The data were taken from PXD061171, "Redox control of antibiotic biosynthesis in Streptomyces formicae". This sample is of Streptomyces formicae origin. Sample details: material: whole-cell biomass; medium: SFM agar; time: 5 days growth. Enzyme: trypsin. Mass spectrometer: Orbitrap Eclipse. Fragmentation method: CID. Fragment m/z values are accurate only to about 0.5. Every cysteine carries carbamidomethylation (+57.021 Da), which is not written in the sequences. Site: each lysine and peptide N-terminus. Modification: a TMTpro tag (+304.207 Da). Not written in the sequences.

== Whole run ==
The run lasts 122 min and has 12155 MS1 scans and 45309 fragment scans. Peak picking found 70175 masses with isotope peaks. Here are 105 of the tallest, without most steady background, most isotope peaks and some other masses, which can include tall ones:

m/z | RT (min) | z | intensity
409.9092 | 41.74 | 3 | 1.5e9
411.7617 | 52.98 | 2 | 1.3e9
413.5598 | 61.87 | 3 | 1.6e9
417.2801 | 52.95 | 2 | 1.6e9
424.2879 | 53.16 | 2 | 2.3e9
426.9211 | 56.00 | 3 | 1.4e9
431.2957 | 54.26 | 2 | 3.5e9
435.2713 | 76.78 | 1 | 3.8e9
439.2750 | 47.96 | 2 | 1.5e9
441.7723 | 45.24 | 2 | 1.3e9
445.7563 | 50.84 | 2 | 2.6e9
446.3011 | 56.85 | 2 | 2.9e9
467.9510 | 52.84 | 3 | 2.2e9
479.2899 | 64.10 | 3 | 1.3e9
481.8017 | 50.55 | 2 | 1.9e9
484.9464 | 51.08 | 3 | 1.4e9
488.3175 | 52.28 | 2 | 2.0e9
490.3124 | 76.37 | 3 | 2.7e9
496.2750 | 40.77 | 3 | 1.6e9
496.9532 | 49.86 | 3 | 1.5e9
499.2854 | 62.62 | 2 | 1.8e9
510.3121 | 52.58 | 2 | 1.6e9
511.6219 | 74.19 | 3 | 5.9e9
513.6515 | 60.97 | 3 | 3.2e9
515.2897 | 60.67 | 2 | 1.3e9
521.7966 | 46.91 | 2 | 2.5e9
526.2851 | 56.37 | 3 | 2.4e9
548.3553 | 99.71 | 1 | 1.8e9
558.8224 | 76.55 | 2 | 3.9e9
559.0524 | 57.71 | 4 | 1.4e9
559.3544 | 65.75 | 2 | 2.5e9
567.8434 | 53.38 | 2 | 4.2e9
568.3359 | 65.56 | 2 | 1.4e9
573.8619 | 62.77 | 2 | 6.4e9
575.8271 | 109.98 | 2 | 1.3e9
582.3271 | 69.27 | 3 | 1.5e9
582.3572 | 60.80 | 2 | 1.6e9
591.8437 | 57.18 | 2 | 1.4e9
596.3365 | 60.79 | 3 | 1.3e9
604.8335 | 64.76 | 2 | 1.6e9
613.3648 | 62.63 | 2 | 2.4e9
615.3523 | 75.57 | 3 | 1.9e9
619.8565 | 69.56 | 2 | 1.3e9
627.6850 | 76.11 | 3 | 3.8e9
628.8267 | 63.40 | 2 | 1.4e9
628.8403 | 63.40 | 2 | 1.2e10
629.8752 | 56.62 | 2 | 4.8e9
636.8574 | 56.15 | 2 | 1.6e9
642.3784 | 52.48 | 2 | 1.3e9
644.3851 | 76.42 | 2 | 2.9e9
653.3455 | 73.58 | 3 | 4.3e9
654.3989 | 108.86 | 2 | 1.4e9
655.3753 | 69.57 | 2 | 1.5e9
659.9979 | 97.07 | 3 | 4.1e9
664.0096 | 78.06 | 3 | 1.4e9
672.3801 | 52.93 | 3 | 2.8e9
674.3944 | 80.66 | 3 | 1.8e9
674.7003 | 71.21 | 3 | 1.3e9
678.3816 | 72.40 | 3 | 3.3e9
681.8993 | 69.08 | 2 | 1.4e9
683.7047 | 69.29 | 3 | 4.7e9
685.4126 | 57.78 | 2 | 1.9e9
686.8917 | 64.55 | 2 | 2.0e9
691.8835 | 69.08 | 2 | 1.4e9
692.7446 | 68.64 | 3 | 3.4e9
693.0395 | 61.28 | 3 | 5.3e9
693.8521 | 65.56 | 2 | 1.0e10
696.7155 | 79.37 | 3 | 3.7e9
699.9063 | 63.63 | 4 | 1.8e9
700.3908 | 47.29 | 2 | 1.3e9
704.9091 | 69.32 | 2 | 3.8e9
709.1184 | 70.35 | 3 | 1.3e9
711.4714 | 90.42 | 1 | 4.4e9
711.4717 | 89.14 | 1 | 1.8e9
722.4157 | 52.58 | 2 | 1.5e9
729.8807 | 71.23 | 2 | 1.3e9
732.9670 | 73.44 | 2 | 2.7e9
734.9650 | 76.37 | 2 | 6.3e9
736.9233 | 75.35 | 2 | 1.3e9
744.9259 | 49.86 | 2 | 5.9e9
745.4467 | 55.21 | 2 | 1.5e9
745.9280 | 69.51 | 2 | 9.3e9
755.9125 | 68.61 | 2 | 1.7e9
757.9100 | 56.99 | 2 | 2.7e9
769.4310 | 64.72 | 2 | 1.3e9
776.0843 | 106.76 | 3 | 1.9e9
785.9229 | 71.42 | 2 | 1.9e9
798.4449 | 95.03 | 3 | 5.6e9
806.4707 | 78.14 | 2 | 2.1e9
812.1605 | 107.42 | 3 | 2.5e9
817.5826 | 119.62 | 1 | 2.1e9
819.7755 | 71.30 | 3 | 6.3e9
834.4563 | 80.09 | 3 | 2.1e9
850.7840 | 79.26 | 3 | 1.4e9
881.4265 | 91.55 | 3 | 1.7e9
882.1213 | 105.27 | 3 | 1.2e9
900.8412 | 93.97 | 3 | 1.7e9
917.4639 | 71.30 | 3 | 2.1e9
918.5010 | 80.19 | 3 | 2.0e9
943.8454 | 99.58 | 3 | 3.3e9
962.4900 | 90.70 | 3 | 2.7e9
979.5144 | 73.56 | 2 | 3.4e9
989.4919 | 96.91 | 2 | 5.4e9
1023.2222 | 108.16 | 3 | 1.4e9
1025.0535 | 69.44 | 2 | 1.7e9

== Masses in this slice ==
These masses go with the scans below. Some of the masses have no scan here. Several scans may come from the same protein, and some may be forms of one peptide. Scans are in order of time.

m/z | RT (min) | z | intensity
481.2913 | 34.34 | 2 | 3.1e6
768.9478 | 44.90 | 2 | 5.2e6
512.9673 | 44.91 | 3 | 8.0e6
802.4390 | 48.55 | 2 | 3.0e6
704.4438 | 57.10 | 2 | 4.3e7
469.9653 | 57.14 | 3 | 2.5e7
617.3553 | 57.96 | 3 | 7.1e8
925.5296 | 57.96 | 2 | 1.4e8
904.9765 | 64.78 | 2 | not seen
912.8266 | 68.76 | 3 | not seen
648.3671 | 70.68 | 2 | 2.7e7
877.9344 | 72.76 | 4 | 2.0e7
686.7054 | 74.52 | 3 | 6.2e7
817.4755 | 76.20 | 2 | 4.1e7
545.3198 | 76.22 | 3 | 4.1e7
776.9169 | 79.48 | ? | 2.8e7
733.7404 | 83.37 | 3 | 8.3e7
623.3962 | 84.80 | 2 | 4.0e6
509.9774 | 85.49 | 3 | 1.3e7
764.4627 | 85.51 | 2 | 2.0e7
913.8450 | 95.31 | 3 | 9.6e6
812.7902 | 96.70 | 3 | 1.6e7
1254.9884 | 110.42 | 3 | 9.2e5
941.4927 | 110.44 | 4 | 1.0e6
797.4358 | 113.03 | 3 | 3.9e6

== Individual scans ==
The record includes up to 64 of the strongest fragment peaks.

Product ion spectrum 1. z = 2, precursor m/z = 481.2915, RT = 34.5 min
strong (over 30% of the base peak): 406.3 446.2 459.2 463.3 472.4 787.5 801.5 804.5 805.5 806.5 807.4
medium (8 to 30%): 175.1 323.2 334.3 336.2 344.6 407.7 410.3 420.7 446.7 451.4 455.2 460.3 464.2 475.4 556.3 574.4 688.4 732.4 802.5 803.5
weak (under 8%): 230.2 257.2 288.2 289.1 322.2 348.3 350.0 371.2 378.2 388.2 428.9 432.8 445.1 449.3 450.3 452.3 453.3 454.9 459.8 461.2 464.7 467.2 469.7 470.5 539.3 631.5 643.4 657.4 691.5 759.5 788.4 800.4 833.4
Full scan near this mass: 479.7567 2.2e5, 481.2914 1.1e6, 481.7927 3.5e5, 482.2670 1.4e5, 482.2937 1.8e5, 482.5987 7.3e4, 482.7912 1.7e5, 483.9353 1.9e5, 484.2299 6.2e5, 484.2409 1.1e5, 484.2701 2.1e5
Best match: TPAGGVR
Confidence in the match: 98%
Marked peaks:
175.1 y1
388.2 y4
459.2 y5
230.2 y5(2+)
406.3 b1
574.4 b3
631.5 b4
688.4 b5
787.5 b6
257.2 y2-17
371.2 y4-17
539.3 y6-17
378.2 a1
475.4 a2
759.5 a6
556.3 y6 or b3-18
472.4 precursor-18(2+)
788.4 b6 iso1

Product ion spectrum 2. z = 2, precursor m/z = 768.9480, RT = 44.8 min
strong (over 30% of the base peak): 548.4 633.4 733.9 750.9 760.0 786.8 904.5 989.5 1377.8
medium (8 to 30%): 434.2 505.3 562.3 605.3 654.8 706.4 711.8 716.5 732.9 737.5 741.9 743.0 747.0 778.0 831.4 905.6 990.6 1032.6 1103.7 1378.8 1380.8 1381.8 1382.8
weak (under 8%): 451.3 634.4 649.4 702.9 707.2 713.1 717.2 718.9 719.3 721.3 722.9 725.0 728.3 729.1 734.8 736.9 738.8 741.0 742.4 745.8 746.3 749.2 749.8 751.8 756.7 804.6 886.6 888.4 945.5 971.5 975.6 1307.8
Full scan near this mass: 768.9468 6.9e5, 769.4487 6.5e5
Best match: EAGAPTGTPK
Confidence in the match: 99%
Marked peaks:
451.3 y1
548.4 y2
649.4 y3
706.4 y4
904.5 y6
975.6 y7
1032.6 y8
1103.7 y9
434.2 b1
505.3 b2
562.3 b3
633.4 b4
831.4 b6
888.4 b7
989.5 b8
886.6 y6-18
971.5 b8-18
605.3 a4
760.0 precursor-18(2+)
634.4 b4 iso1
707.2 y4 iso1
905.6 y6 iso1
990.6 b8 iso1

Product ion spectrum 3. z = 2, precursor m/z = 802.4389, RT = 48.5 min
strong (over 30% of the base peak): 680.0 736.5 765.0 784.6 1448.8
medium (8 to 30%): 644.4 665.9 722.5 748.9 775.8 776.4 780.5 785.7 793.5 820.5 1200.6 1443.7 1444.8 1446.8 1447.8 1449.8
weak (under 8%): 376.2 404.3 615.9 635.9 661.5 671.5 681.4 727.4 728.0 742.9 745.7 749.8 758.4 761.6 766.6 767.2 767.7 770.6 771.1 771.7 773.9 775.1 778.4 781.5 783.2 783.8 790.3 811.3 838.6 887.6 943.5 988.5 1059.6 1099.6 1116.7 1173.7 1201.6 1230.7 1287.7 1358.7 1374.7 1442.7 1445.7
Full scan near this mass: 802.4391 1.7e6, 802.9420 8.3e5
Best match: VTRPETAGGGGALGG
Confidence in the match: 99%
Marked peaks:
943.5 y12
1200.6 y14
404.3 b1
661.5 b3
758.4 b4
887.6 b5
988.5 b6
1059.6 b7
1116.7 b8
1173.7 b9
1230.7 b10
1287.7 b11
1358.7 b12
680.0 b12(2+)
736.5 b13(2+)
765.0 b14(2+)
644.4 b3-17
376.2 a1
793.5 precursor-18(2+)
1201.6 y14 iso1

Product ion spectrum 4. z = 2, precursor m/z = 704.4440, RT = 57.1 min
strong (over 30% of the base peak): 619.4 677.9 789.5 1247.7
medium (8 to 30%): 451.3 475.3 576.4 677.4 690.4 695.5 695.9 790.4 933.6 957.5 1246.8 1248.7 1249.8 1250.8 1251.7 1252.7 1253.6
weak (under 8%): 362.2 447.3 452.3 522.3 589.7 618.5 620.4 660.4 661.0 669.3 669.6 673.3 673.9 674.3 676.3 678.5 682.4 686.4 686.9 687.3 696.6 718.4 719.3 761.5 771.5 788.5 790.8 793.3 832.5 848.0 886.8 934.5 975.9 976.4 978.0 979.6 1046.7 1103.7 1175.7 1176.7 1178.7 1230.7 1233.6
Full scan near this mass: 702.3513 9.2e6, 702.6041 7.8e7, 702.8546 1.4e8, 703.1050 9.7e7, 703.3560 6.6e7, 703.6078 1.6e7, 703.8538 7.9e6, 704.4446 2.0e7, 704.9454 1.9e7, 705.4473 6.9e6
Best match: GITNVPAK
Confidence in the match: 99%
Marked peaks:
451.3 y1
522.3 y2
619.4 y3
718.4 y4
832.5 y5
933.6 y6
1046.7 y7
362.2 b1
475.3 b2
576.4 b3
690.4 b4
789.5 b5
957.5 b7
673.3 b4-17
771.5 b5-18
447.3 a2
761.5 a5
695.5 precursor-18(2+)
452.3 y1 iso1
620.4 y3 iso1
719.3 y4 iso1
790.4 b5 iso1
934.5 y6 iso1

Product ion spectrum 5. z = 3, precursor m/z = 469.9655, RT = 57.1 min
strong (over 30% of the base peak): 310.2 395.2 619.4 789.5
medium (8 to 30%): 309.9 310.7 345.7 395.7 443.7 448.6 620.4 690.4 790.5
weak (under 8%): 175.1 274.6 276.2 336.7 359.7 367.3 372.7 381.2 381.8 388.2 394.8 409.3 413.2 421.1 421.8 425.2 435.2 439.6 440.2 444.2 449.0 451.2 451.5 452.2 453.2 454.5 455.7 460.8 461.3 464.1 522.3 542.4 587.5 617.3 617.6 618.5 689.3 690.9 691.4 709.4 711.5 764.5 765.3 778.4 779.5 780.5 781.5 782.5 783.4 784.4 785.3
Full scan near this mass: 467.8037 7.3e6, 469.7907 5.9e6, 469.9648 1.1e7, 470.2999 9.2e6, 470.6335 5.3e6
The same neutral mass as scan 4, in a different charge state and at about the same time. Shared peaks include scan 4's b4, b5, y2 and y3.
Best match: GITNVPAK
Confidence in the match: 95%
Marked peaks:
522.3 y2
619.4 y3
310.2 y3(2+)
690.4 b4
345.7 b4(2+)
789.5 b5
395.2 b5(2+)
443.7 b6(2+)
620.4 y3 iso1
790.5 b5 iso1

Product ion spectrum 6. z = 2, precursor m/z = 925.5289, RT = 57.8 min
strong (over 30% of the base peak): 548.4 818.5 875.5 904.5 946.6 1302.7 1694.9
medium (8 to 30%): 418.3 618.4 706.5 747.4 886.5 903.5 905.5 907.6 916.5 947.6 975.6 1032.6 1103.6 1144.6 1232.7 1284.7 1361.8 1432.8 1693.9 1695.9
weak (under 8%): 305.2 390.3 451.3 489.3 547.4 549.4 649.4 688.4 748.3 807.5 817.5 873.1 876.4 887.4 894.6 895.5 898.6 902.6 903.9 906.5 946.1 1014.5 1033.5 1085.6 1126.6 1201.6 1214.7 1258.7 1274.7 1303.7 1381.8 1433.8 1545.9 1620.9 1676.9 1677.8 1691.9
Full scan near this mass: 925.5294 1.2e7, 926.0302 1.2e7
Relative to scan 2, the neutral mass is about 313.16 Da heavier. Recurring here: that scan's y1, y2, y3, y4, y6, y7, y8 and y9. Shifted by that mass: scan 2's b1 to 747.4 (b4 here), b2 to 818.5 (b5 here), b3 to 875.5 (b6 here), b4 to 946.6 (b7 here), b6 to 1144.6 (b9 here).
Best match: LAEEAGAPTGTPK
Confidence in the match: 99%
Marked peaks:
451.3 y1
548.4 y2
649.4 y3
706.5 y4
807.5 y5
904.5 y6
975.6 y7
1032.6 y8
1103.6 y9
1232.7 y10
1361.8 y11
1432.8 y12
418.3 b1
489.3 b2
618.4 b3
747.4 b4
818.5 b5
875.5 b6
946.6 b7
1144.6 b9
1201.6 b10
1302.7 b11
688.4 y4-18
886.5 y6-18
1014.5 y8-18
1085.6 y9-18
1214.7 y10-18
1126.6 b9-18
1284.7 b11-18
1381.8 b12-18
390.3 a1
1274.7 a11
916.5 precursor-18(2+)
549.4 y2 iso1
748.3 b4 iso1
876.4 b6 iso1
887.4 y6-18 iso1
905.5 y6 iso1
947.6 b7 iso1
1033.5 y8 iso1
1303.7 b11 iso1
1433.8 y12 iso1

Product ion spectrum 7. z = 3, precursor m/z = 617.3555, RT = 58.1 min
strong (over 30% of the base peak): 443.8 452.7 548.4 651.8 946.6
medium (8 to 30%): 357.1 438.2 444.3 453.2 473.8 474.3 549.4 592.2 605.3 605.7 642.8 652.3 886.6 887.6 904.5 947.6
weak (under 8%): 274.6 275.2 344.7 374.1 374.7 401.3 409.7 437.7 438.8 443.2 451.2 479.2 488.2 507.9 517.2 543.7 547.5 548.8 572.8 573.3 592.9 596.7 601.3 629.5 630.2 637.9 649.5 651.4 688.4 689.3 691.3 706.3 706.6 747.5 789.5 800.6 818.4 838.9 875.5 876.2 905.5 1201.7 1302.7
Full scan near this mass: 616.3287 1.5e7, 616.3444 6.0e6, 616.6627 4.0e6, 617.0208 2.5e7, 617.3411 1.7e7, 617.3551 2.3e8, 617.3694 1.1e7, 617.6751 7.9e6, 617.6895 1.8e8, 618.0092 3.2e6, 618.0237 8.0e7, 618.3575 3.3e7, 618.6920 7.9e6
The same neutral mass as scan 6, at another charge and at about the same time. Shared peaks include that scan's b7, b10, b11, y1, y2, y3, y4 and y6.
Best match: LAEEAGAPTGTPK
Confidence in the match: 99%
Marked peaks:
451.2 y1
548.4 y2
274.6 y2(2+)
649.5 y3
706.6 y4
904.5 y6
452.7 y6(2+)
488.2 y7(2+)
747.5 b4
818.4 b5
875.5 b6
438.2 b6(2+)
946.6 b7
473.8 b7(2+)
572.8 b9(2+)
1201.7 b10
1302.7 b11
651.8 b11(2+)
688.4 y4-18
789.5 y5-18
886.6 y6-18
443.8 y6-18(2+)
592.2 b10-18(2+)
642.8 b11-18(2+)
689.3 y4-18 iso1
887.6 y6-18 iso1
905.5 y6 iso1
947.6 b7 iso1

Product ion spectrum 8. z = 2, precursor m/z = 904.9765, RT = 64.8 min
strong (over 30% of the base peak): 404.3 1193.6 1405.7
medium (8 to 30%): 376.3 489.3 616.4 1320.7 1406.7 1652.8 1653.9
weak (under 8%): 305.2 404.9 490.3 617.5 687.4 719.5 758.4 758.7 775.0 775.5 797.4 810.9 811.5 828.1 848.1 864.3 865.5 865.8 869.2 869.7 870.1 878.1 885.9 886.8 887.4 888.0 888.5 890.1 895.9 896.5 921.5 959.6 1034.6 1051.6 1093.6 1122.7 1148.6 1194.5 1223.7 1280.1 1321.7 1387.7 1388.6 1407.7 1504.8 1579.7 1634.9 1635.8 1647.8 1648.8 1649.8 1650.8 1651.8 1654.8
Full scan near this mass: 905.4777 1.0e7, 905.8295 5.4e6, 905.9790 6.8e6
Best match: VPDAAYLNGDGSVAR
Confidence in the match: 99%
Marked peaks:
489.3 y5
775.5 y8
1051.6 y10
1122.7 y11
1193.6 y12
1405.7 y14
404.3 b1
616.4 b3
687.4 b4
921.5 b6
1034.6 b7
1320.7 b10
1634.9 b14
1387.7 y14-18
1388.6 y14-17
376.3 a1
895.9 precursor-18(2+)
490.3 y5 iso1
617.5 b3 iso1
1194.5 y12 iso1
1321.7 b10 iso1
1406.7 y14 iso1
1635.8 b14 iso1

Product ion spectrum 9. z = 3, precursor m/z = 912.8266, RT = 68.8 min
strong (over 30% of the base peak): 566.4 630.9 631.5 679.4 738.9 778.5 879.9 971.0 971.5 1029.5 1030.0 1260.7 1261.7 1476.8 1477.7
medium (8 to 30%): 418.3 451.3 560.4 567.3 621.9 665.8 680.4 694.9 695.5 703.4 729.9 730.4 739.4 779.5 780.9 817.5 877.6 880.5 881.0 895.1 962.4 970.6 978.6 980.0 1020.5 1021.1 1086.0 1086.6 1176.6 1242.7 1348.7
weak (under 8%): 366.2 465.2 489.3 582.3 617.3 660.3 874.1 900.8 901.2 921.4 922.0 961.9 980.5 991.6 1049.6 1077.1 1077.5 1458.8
Best match: IAAAGESSGQGDGAPNATVVIDK
Confidence in the match: 99%
Marked peaks:
451.3 y1
566.4 y2
679.4 y3
778.5 y4
877.6 y5
978.6 y6
1049.6 y7
582.3 y8(2+)
1260.7 y9
630.9 y9(2+)
780.9 y13(2+)
418.3 b1
489.3 b2
560.4 b3
631.5 b4
817.5 b6
991.6 b8
1176.6 b10
617.3 b11(2+)
1348.7 b12
703.4 b13(2+)
1476.8 b14
738.9 b14(2+)
879.9 b17(2+)
980.0 b19(2+)
1029.5 b20(2+)
1086.0 b21(2+)
1242.7 y9-18
1458.8 b14-18
729.9 b14-18(2+)
921.4 b18-18(2+)
971.0 b19-18(2+)
1077.1 b21-18(2+)
1020.5 a9 or b20-18(2+)
567.3 y2 iso1
680.4 y3 iso1
779.5 y4 iso1
1261.7 y9 iso1
1477.7 b14 iso1

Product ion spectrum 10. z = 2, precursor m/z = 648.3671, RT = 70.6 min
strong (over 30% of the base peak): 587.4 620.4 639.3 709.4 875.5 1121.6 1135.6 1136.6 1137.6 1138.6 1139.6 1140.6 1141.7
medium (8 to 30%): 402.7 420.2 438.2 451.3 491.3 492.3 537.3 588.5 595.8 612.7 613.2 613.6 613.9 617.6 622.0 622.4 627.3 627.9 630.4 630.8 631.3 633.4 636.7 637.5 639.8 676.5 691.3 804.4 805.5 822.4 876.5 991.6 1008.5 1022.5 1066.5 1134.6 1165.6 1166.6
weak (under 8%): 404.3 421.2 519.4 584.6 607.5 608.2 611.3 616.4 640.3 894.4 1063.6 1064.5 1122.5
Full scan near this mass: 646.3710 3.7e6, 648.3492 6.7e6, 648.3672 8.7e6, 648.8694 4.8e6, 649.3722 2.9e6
Best match: GEEALAFVR
Confidence in the match: 99%
Marked peaks:
492.3 y4
676.5 y6
805.5 y7
491.3 b2
620.4 b3
691.3 b4
804.4 b5
875.5 b6
1022.5 b7
1121.6 b8
404.3 y3-17
639.3 precursor-18(2+)
876.5 b6 iso1
1122.5 b8 iso1

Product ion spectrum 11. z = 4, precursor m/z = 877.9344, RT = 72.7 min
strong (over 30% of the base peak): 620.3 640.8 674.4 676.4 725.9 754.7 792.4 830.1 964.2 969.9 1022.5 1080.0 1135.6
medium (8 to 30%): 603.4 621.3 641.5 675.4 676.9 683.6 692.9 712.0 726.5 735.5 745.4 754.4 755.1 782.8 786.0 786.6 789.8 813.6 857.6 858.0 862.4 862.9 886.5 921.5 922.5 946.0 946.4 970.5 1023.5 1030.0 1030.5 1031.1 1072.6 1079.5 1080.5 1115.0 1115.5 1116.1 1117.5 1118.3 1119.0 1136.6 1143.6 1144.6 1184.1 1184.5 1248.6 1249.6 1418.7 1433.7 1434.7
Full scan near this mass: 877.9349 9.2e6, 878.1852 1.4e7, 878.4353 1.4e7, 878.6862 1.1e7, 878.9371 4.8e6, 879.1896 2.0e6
Best match: GVAAAPDGEAHAVGTDSAGHGQLLTWDGTTWR
Confidence in the match: 99%
Marked peaks:
620.3 y5
735.5 y6
921.5 y7
1022.5 y8
1135.6 y9
1248.6 y10
1433.7 y12
1080.0 y20(2+)
1115.0 y21(2+)
1184.1 y22(2+)
603.4 b4
674.4 b5
886.5 b7
1072.6 b9
1143.6 b10
640.8 b11(2+)
676.4 b12(2+)
725.9 b13(2+)
862.4 b16(2+)
792.4 b23(3+)
830.1 b24(3+)
964.2 b27(3+)
754.7 b14(2+) or b22(3+)
969.9 b19(2+) or y28(3+)
621.3 y5 iso1
675.4 b5 iso1
922.5 y7 iso1
1023.5 y8 iso1
1136.6 y9 iso1
1144.6 b10 iso1
1249.6 y10 iso1
1434.7 y12 iso1

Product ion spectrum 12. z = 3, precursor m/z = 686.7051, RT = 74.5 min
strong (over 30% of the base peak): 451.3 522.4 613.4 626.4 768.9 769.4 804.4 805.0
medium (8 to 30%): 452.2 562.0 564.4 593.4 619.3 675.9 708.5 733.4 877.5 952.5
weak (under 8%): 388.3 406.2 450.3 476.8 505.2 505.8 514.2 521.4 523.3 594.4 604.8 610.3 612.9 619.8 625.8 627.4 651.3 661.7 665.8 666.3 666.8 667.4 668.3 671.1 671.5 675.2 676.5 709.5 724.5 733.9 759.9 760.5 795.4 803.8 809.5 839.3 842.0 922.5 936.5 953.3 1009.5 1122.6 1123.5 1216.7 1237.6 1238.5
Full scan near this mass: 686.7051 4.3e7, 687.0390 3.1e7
Best match: TTCGDIGLDLDAAK
Confidence in the match: 99%
Marked peaks:
451.3 y1
522.4 y2
593.4 y3
708.5 y4
936.5 y6
839.3 b5
952.5 b6
1009.5 b7
1122.6 b8
562.0 b8(2+)
1237.6 b9
619.3 b9(2+)
675.9 b10(2+)
733.4 b11(2+)
768.9 b12(2+)
804.4 b13(2+)
452.2 y1 iso1
523.3 y2 iso1
594.4 y3 iso1
709.5 y4 iso1
953.3 b6 iso1
1123.5 b8 iso1
1238.5 b9 iso1

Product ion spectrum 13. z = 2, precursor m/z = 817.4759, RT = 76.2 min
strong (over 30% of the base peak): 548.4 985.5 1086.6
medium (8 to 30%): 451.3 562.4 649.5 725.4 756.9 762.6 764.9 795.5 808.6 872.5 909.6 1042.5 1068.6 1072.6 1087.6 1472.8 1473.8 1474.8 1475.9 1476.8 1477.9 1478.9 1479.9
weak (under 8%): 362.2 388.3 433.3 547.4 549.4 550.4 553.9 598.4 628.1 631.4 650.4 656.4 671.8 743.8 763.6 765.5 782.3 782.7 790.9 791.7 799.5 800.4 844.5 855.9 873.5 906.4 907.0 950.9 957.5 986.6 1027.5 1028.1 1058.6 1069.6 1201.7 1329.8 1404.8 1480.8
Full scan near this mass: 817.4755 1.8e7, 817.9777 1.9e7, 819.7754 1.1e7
Best match: GAEYFLTPK
Confidence in the match: 99%
Marked peaks:
451.3 y1
548.4 y2
649.5 y3
762.6 y4
909.6 y5
1072.6 y6
1201.7 y7
362.2 b1
562.4 b3
725.4 b4
872.5 b5
985.5 b6
1086.6 b7
631.4 y3-18
1068.6 b7-18
844.5 a5
808.6 precursor-18(2+)
549.4 y2 iso1
650.4 y3 iso1
763.6 y4 iso1
873.5 b5 iso1
986.6 b6 iso1
1069.6 b7-18 iso1
1087.6 b7 iso1

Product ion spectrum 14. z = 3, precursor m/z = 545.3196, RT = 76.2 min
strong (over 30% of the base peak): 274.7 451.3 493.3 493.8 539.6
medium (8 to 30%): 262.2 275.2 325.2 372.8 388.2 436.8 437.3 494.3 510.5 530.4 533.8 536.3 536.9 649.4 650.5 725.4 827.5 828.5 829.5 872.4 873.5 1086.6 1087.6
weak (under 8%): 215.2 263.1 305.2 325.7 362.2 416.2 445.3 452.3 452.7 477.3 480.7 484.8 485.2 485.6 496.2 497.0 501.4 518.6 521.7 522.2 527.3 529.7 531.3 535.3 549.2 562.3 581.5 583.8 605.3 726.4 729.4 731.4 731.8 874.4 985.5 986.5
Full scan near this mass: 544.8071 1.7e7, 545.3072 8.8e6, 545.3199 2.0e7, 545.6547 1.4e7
The same neutral mass as scan 13, at another charge and at about the same time. The peaks in common include scan 13's b1, b3, b4, b5, b6, b7, y1 and y3.
Best match: GAEYFLTPK
Confidence in the match: 99%
Marked peaks:
451.3 y1
274.7 y2(2+)
649.4 y3
325.2 y3(2+)
536.9 y6(2+)
362.2 b1
562.3 b3
725.4 b4
872.4 b5
436.8 b5(2+)
985.5 b6
493.3 b6(2+)
1086.6 b7
530.4 y2-18
372.8 y4-18(2+)
539.6 precursor-18(3+)
452.3 y1 iso1
726.4 b4 iso1
1087.6 b7 iso1

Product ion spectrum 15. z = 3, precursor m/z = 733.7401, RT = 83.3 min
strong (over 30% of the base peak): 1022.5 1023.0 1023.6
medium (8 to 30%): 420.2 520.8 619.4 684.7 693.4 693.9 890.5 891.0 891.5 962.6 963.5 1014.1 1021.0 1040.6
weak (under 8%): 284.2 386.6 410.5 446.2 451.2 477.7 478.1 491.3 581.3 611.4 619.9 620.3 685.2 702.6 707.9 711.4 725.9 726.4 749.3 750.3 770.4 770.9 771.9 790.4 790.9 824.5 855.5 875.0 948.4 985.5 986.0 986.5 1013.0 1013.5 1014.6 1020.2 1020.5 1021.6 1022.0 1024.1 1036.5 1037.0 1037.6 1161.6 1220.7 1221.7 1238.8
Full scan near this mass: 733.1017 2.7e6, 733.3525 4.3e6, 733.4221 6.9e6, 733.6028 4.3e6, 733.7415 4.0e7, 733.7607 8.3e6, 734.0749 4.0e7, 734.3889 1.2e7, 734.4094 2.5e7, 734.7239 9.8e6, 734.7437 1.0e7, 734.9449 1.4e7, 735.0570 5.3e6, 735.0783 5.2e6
Best match: DAEEAAAPGELLAIVNRR
Confidence in the match: 90%
Marked peaks:
619.4 y11(2+)
725.9 y14(2+)
790.4 y15(2+)
891.0 y17(2+)
420.2 b1
491.3 b2
749.3 b4
891.5 b6
962.6 b7
771.9 b13(2+)
711.4 y6-17
824.5 y7-17
1220.7 y11-17
750.3 b4 iso1
963.5 b7 iso1

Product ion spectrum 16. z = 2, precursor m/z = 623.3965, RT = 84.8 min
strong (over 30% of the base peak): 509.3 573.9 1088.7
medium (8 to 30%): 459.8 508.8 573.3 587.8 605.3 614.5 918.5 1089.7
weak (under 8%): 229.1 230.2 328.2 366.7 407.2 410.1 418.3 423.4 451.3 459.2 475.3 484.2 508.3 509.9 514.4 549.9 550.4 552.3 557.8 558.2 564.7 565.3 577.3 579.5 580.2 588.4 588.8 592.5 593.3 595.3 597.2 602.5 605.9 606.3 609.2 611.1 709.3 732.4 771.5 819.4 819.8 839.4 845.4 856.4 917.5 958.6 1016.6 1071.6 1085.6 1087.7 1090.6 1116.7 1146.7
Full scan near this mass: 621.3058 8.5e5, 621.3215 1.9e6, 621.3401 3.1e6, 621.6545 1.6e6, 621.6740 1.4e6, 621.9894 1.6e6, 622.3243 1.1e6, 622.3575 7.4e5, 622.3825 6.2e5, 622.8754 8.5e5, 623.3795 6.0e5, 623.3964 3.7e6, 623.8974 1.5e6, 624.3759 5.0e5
Best match: GIQELLLR
Confidence in the match: 90%
Marked peaks:
514.4 y4
475.3 b2
732.4 b4
845.4 b5
958.6 b6
1071.6 b7
614.5 precursor-18(2+)

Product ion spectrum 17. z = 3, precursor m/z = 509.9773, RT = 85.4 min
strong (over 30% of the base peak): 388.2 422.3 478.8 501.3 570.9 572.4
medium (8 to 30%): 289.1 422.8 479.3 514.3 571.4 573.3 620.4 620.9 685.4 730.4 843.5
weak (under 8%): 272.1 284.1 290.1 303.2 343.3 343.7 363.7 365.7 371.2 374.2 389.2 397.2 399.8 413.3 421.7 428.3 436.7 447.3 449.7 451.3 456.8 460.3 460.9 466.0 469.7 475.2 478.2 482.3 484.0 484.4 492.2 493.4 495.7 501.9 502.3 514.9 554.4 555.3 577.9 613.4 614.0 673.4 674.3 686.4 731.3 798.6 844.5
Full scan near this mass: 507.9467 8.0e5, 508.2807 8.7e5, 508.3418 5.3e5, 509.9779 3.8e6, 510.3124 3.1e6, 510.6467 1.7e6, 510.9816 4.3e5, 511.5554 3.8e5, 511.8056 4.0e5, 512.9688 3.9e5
Best match: AAPGELLAIVNR
Confidence in the match: 99%
Marked peaks:
289.1 y2
388.2 y3
501.3 y4
572.4 y5
685.4 y6
343.3 y6(2+)
798.6 y7
399.8 y7(2+)
447.3 b2
730.4 b5
843.5 b6
422.3 b6(2+)
478.8 b7(2+)
514.3 b8(2+)
570.9 b9(2+)
620.4 b10(2+)
371.2 y3-17
554.4 y5-18
555.3 y5-17
389.2 y3 iso1
573.3 y5 iso1
686.4 y6 iso1
731.3 b5 iso1
844.5 b6 iso1

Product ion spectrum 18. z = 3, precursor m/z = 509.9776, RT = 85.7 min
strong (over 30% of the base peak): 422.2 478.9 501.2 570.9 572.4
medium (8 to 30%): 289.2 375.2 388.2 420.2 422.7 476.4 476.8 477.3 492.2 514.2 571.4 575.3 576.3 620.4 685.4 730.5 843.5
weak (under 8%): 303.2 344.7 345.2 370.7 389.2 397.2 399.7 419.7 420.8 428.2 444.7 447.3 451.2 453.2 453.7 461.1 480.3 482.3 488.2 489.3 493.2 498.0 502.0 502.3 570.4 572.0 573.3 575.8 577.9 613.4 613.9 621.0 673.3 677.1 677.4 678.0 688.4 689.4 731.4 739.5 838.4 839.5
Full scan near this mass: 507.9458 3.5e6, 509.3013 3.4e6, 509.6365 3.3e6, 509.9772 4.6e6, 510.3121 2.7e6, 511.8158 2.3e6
Same precursor as scan 17 and at about the same time. Shared peaks include that scan's b9(2+), b10(2+), y2, y3, y4, y5, y6 and y7(2+).
Best match: AAPGELLAIVNR
Confidence in the match: 99%
Marked peaks:
289.2 y2
388.2 y3
501.2 y4
572.4 y5
685.4 y6
399.7 y7(2+)
447.3 b2
730.5 b5
843.5 b6
422.2 b6(2+)
478.9 b7(2+)
514.2 b8(2+)
570.9 b9(2+)
620.4 b10(2+)
389.2 y3 iso1
573.3 y5 iso1
731.4 b5 iso1

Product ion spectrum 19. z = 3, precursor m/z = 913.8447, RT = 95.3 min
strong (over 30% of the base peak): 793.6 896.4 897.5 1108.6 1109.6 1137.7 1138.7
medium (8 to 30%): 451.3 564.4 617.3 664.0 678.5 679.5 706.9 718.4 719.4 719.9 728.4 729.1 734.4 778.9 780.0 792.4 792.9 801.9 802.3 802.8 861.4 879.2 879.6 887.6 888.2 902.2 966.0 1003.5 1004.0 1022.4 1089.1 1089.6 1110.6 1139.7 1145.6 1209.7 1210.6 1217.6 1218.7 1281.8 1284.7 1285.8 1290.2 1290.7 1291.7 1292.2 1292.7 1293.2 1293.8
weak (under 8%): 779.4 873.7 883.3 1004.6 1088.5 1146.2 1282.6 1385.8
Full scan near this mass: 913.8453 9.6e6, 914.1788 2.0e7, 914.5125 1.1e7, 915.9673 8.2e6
Best match: AVVGIEAGTDHTFPFTIDIK
Confidence in the match: 90%
Marked peaks:
451.3 y1
564.4 y2
679.5 y3
792.4 y4
1137.7 y7
1284.7 y8
1385.8 y9
873.7 b6
1217.6 b10
728.4 b12(2+)
801.9 b13(2+)
1088.5 b18(2+)
719.4 b12-18(2+)
792.9 b13-18(2+)
1138.7 y7 iso1
1218.7 b10 iso1
1285.8 y8 iso1

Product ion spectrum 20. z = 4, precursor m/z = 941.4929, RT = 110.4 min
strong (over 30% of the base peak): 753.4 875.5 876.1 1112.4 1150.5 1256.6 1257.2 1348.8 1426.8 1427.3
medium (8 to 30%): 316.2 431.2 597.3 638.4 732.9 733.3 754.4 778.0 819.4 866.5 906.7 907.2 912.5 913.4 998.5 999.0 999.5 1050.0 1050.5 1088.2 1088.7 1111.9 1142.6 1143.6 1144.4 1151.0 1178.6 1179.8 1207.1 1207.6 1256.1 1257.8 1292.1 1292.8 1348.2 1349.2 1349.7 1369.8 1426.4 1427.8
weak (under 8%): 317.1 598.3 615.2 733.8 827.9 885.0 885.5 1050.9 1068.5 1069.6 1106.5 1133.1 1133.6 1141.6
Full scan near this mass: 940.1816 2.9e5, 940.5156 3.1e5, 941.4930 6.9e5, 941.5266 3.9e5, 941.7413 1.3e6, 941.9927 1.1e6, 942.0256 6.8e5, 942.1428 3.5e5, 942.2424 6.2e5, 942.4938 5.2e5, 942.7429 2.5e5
Best match: TTGTPLTYETLATLVEQCAGVALRPAELADPEA
Confidence in the match: 90%
Marked peaks:
316.2 y3
431.2 y4
615.2 y6
912.5 y9
1068.5 y10
875.5 b6
1369.8 b10
827.9 b13(2+)
1142.6 b18(2+)
1256.6 b21(2+)
1292.1 b22(2+)
1348.2 b23(2+)
1426.4 b24(2+)
597.3 y6-18
1050.5 y10-18
1133.6 b18-18(2+)
998.5 y19(2+) or b16(2+)
598.3 y6-18 iso1
913.4 y9 iso1

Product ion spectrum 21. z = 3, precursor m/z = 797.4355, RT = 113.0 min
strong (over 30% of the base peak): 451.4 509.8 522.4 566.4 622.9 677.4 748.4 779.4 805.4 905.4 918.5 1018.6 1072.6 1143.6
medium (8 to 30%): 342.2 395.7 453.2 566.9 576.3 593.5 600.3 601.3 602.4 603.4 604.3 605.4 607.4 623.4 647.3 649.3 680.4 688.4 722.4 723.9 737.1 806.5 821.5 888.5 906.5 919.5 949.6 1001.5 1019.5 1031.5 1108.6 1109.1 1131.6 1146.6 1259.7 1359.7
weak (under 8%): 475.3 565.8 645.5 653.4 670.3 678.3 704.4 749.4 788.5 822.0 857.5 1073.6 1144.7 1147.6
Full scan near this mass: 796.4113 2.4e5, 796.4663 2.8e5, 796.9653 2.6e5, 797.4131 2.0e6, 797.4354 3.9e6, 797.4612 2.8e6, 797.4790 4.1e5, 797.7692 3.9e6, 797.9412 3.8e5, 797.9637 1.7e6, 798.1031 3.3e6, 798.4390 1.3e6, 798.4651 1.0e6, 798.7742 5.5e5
Best match: ADADIDLLLDLLGATTYHR
Confidence in the match: 98%
Marked peaks:
475.3 y3
576.3 y4
748.4 y6
805.4 y7
918.5 y8
1031.5 y9
1146.6 y10
1259.7 y11
395.7 b5(2+)
905.4 b6
1018.6 b7
509.8 b7(2+)
1131.6 b8
622.9 b9(2+)
1359.7 b10
680.4 b10(2+)
737.1 b11(2+)
822.0 b13(2+)
1109.1 b18(2+)
788.5 y7-17
949.6 b16-18(2+)
649.3 a4
677.4 y5 or b4
749.4 y6 iso1
806.5 y7 iso1
906.5 b6 iso1
919.5 y8 iso1
1019.5 b7 iso1
1147.6 y10 iso1

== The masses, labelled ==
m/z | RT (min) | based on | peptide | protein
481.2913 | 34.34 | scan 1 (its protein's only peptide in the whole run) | TPAGGVR | Putative succinate dehydrogenase [membrane anchor subunit] (Succinic dehydrogenase) (A0A291QFK5) (rests on one peptide)
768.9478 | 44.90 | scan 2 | EAGAPTGTPK | PKS ACP (A0A291QJR8)
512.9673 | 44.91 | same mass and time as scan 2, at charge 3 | EAGAPTGTPK | PKS ACP (A0A291QJR8)
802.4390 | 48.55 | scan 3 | VTRPETAGGGGALGG | hpf
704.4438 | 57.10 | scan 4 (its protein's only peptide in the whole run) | GITNVPAK | Secreted protein (A0A291QGY2) (rests on one peptide)
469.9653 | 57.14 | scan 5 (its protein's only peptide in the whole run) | GITNVPAK | Secreted protein (A0A291QGY2) (rests on one peptide)
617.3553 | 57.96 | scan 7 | LAEEAGAPTGTPK | PKS ACP (A0A291QJR8)
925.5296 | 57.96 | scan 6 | LAEEAGAPTGTPK | PKS ACP (A0A291QJR8)
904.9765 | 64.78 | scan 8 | VPDAAYLNGDGSVAR | hpf
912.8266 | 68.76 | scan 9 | IAAAGESSGQGDGAPNATVVIDK | Putative peptidyl-prolyl cis-trans isomerase B (PPIase B) (Rotamase B) (A0A291Q471)
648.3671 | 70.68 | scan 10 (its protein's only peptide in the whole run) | GEEALAFVR | LCP family protein (A0ABY3WS84) (rests on one peptide)
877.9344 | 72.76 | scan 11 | GVAAAPDGEAHAVGTDSAGHGQLLTWDGTTWR | Uncharacterized protein (A0A291Q2T0)
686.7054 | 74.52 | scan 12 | TTCGDIGLDLDAAK | Putative peptidyl-prolyl cis-trans isomerase B (PPIase B) (Rotamase B) (A0A291Q471)
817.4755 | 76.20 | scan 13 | GAEYFLTPK | endopeptidase La (A0A291QFF9)
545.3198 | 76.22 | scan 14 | GAEYFLTPK | endopeptidase La (A0A291QFF9)
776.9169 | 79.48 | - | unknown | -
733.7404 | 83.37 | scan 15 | DAEEAAAPGELLAIVNRR | PKS ACP (A0A291QJR8)
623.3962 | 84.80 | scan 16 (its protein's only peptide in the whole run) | GIQELLLR | Glutamate permease (A0A291QIT6) (rests on one peptide)
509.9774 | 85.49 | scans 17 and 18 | AAPGELLAIVNR | PKS ACP (A0A291QJR8)
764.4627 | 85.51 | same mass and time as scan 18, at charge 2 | AAPGELLAIVNR | PKS ACP (A0A291QJR8)
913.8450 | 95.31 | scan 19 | AVVGIEAGTDHTFPFTIDIK | endopeptidase La (A0A291QFF9)
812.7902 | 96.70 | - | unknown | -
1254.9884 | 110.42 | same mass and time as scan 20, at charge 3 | TTGTPLTYETLATLVEQCAGVALRPAELADPEA | PKS ACP (A0A291QJR8)
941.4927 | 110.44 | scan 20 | TTGTPLTYETLATLVEQCAGVALRPAELADPEA | PKS ACP (A0A291QJR8)
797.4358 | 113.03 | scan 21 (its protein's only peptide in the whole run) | ADADIDLLLDLLGATTYHR | Transcriptional regulator, TetR family (A0A291Q2F0) (rests on one peptide)

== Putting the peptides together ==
- Scans 2, 6, 7, 15, 17, 18 and 20: 5 peptides of PKS ACP (KY5_6667c, A0A291QJR8). These scans cover residues 2-34 and 64-94 of its 96 residues.
- Scans 3 and 8: 2 peptides of Ribosome hibernation promoting factor (hpf, A0A291Q904). These scans cover residues 118-132 and 216-230 of its 230 residues.
- Scans 9 and 12: 2 peptides of Putative peptidyl-prolyl cis-trans isomerase B (PPIase B) (Rotamase B) (KY5_1295, A0A291Q471). These scans cover residues 112-125 and 246-268 of its 274 residues.
- Scans 13, 14 and 19: 2 peptides of endopeptidase La (KY5_5324, A0A291QFF9). These scans cover residues 220-239 and 300-308 of its 354 residues.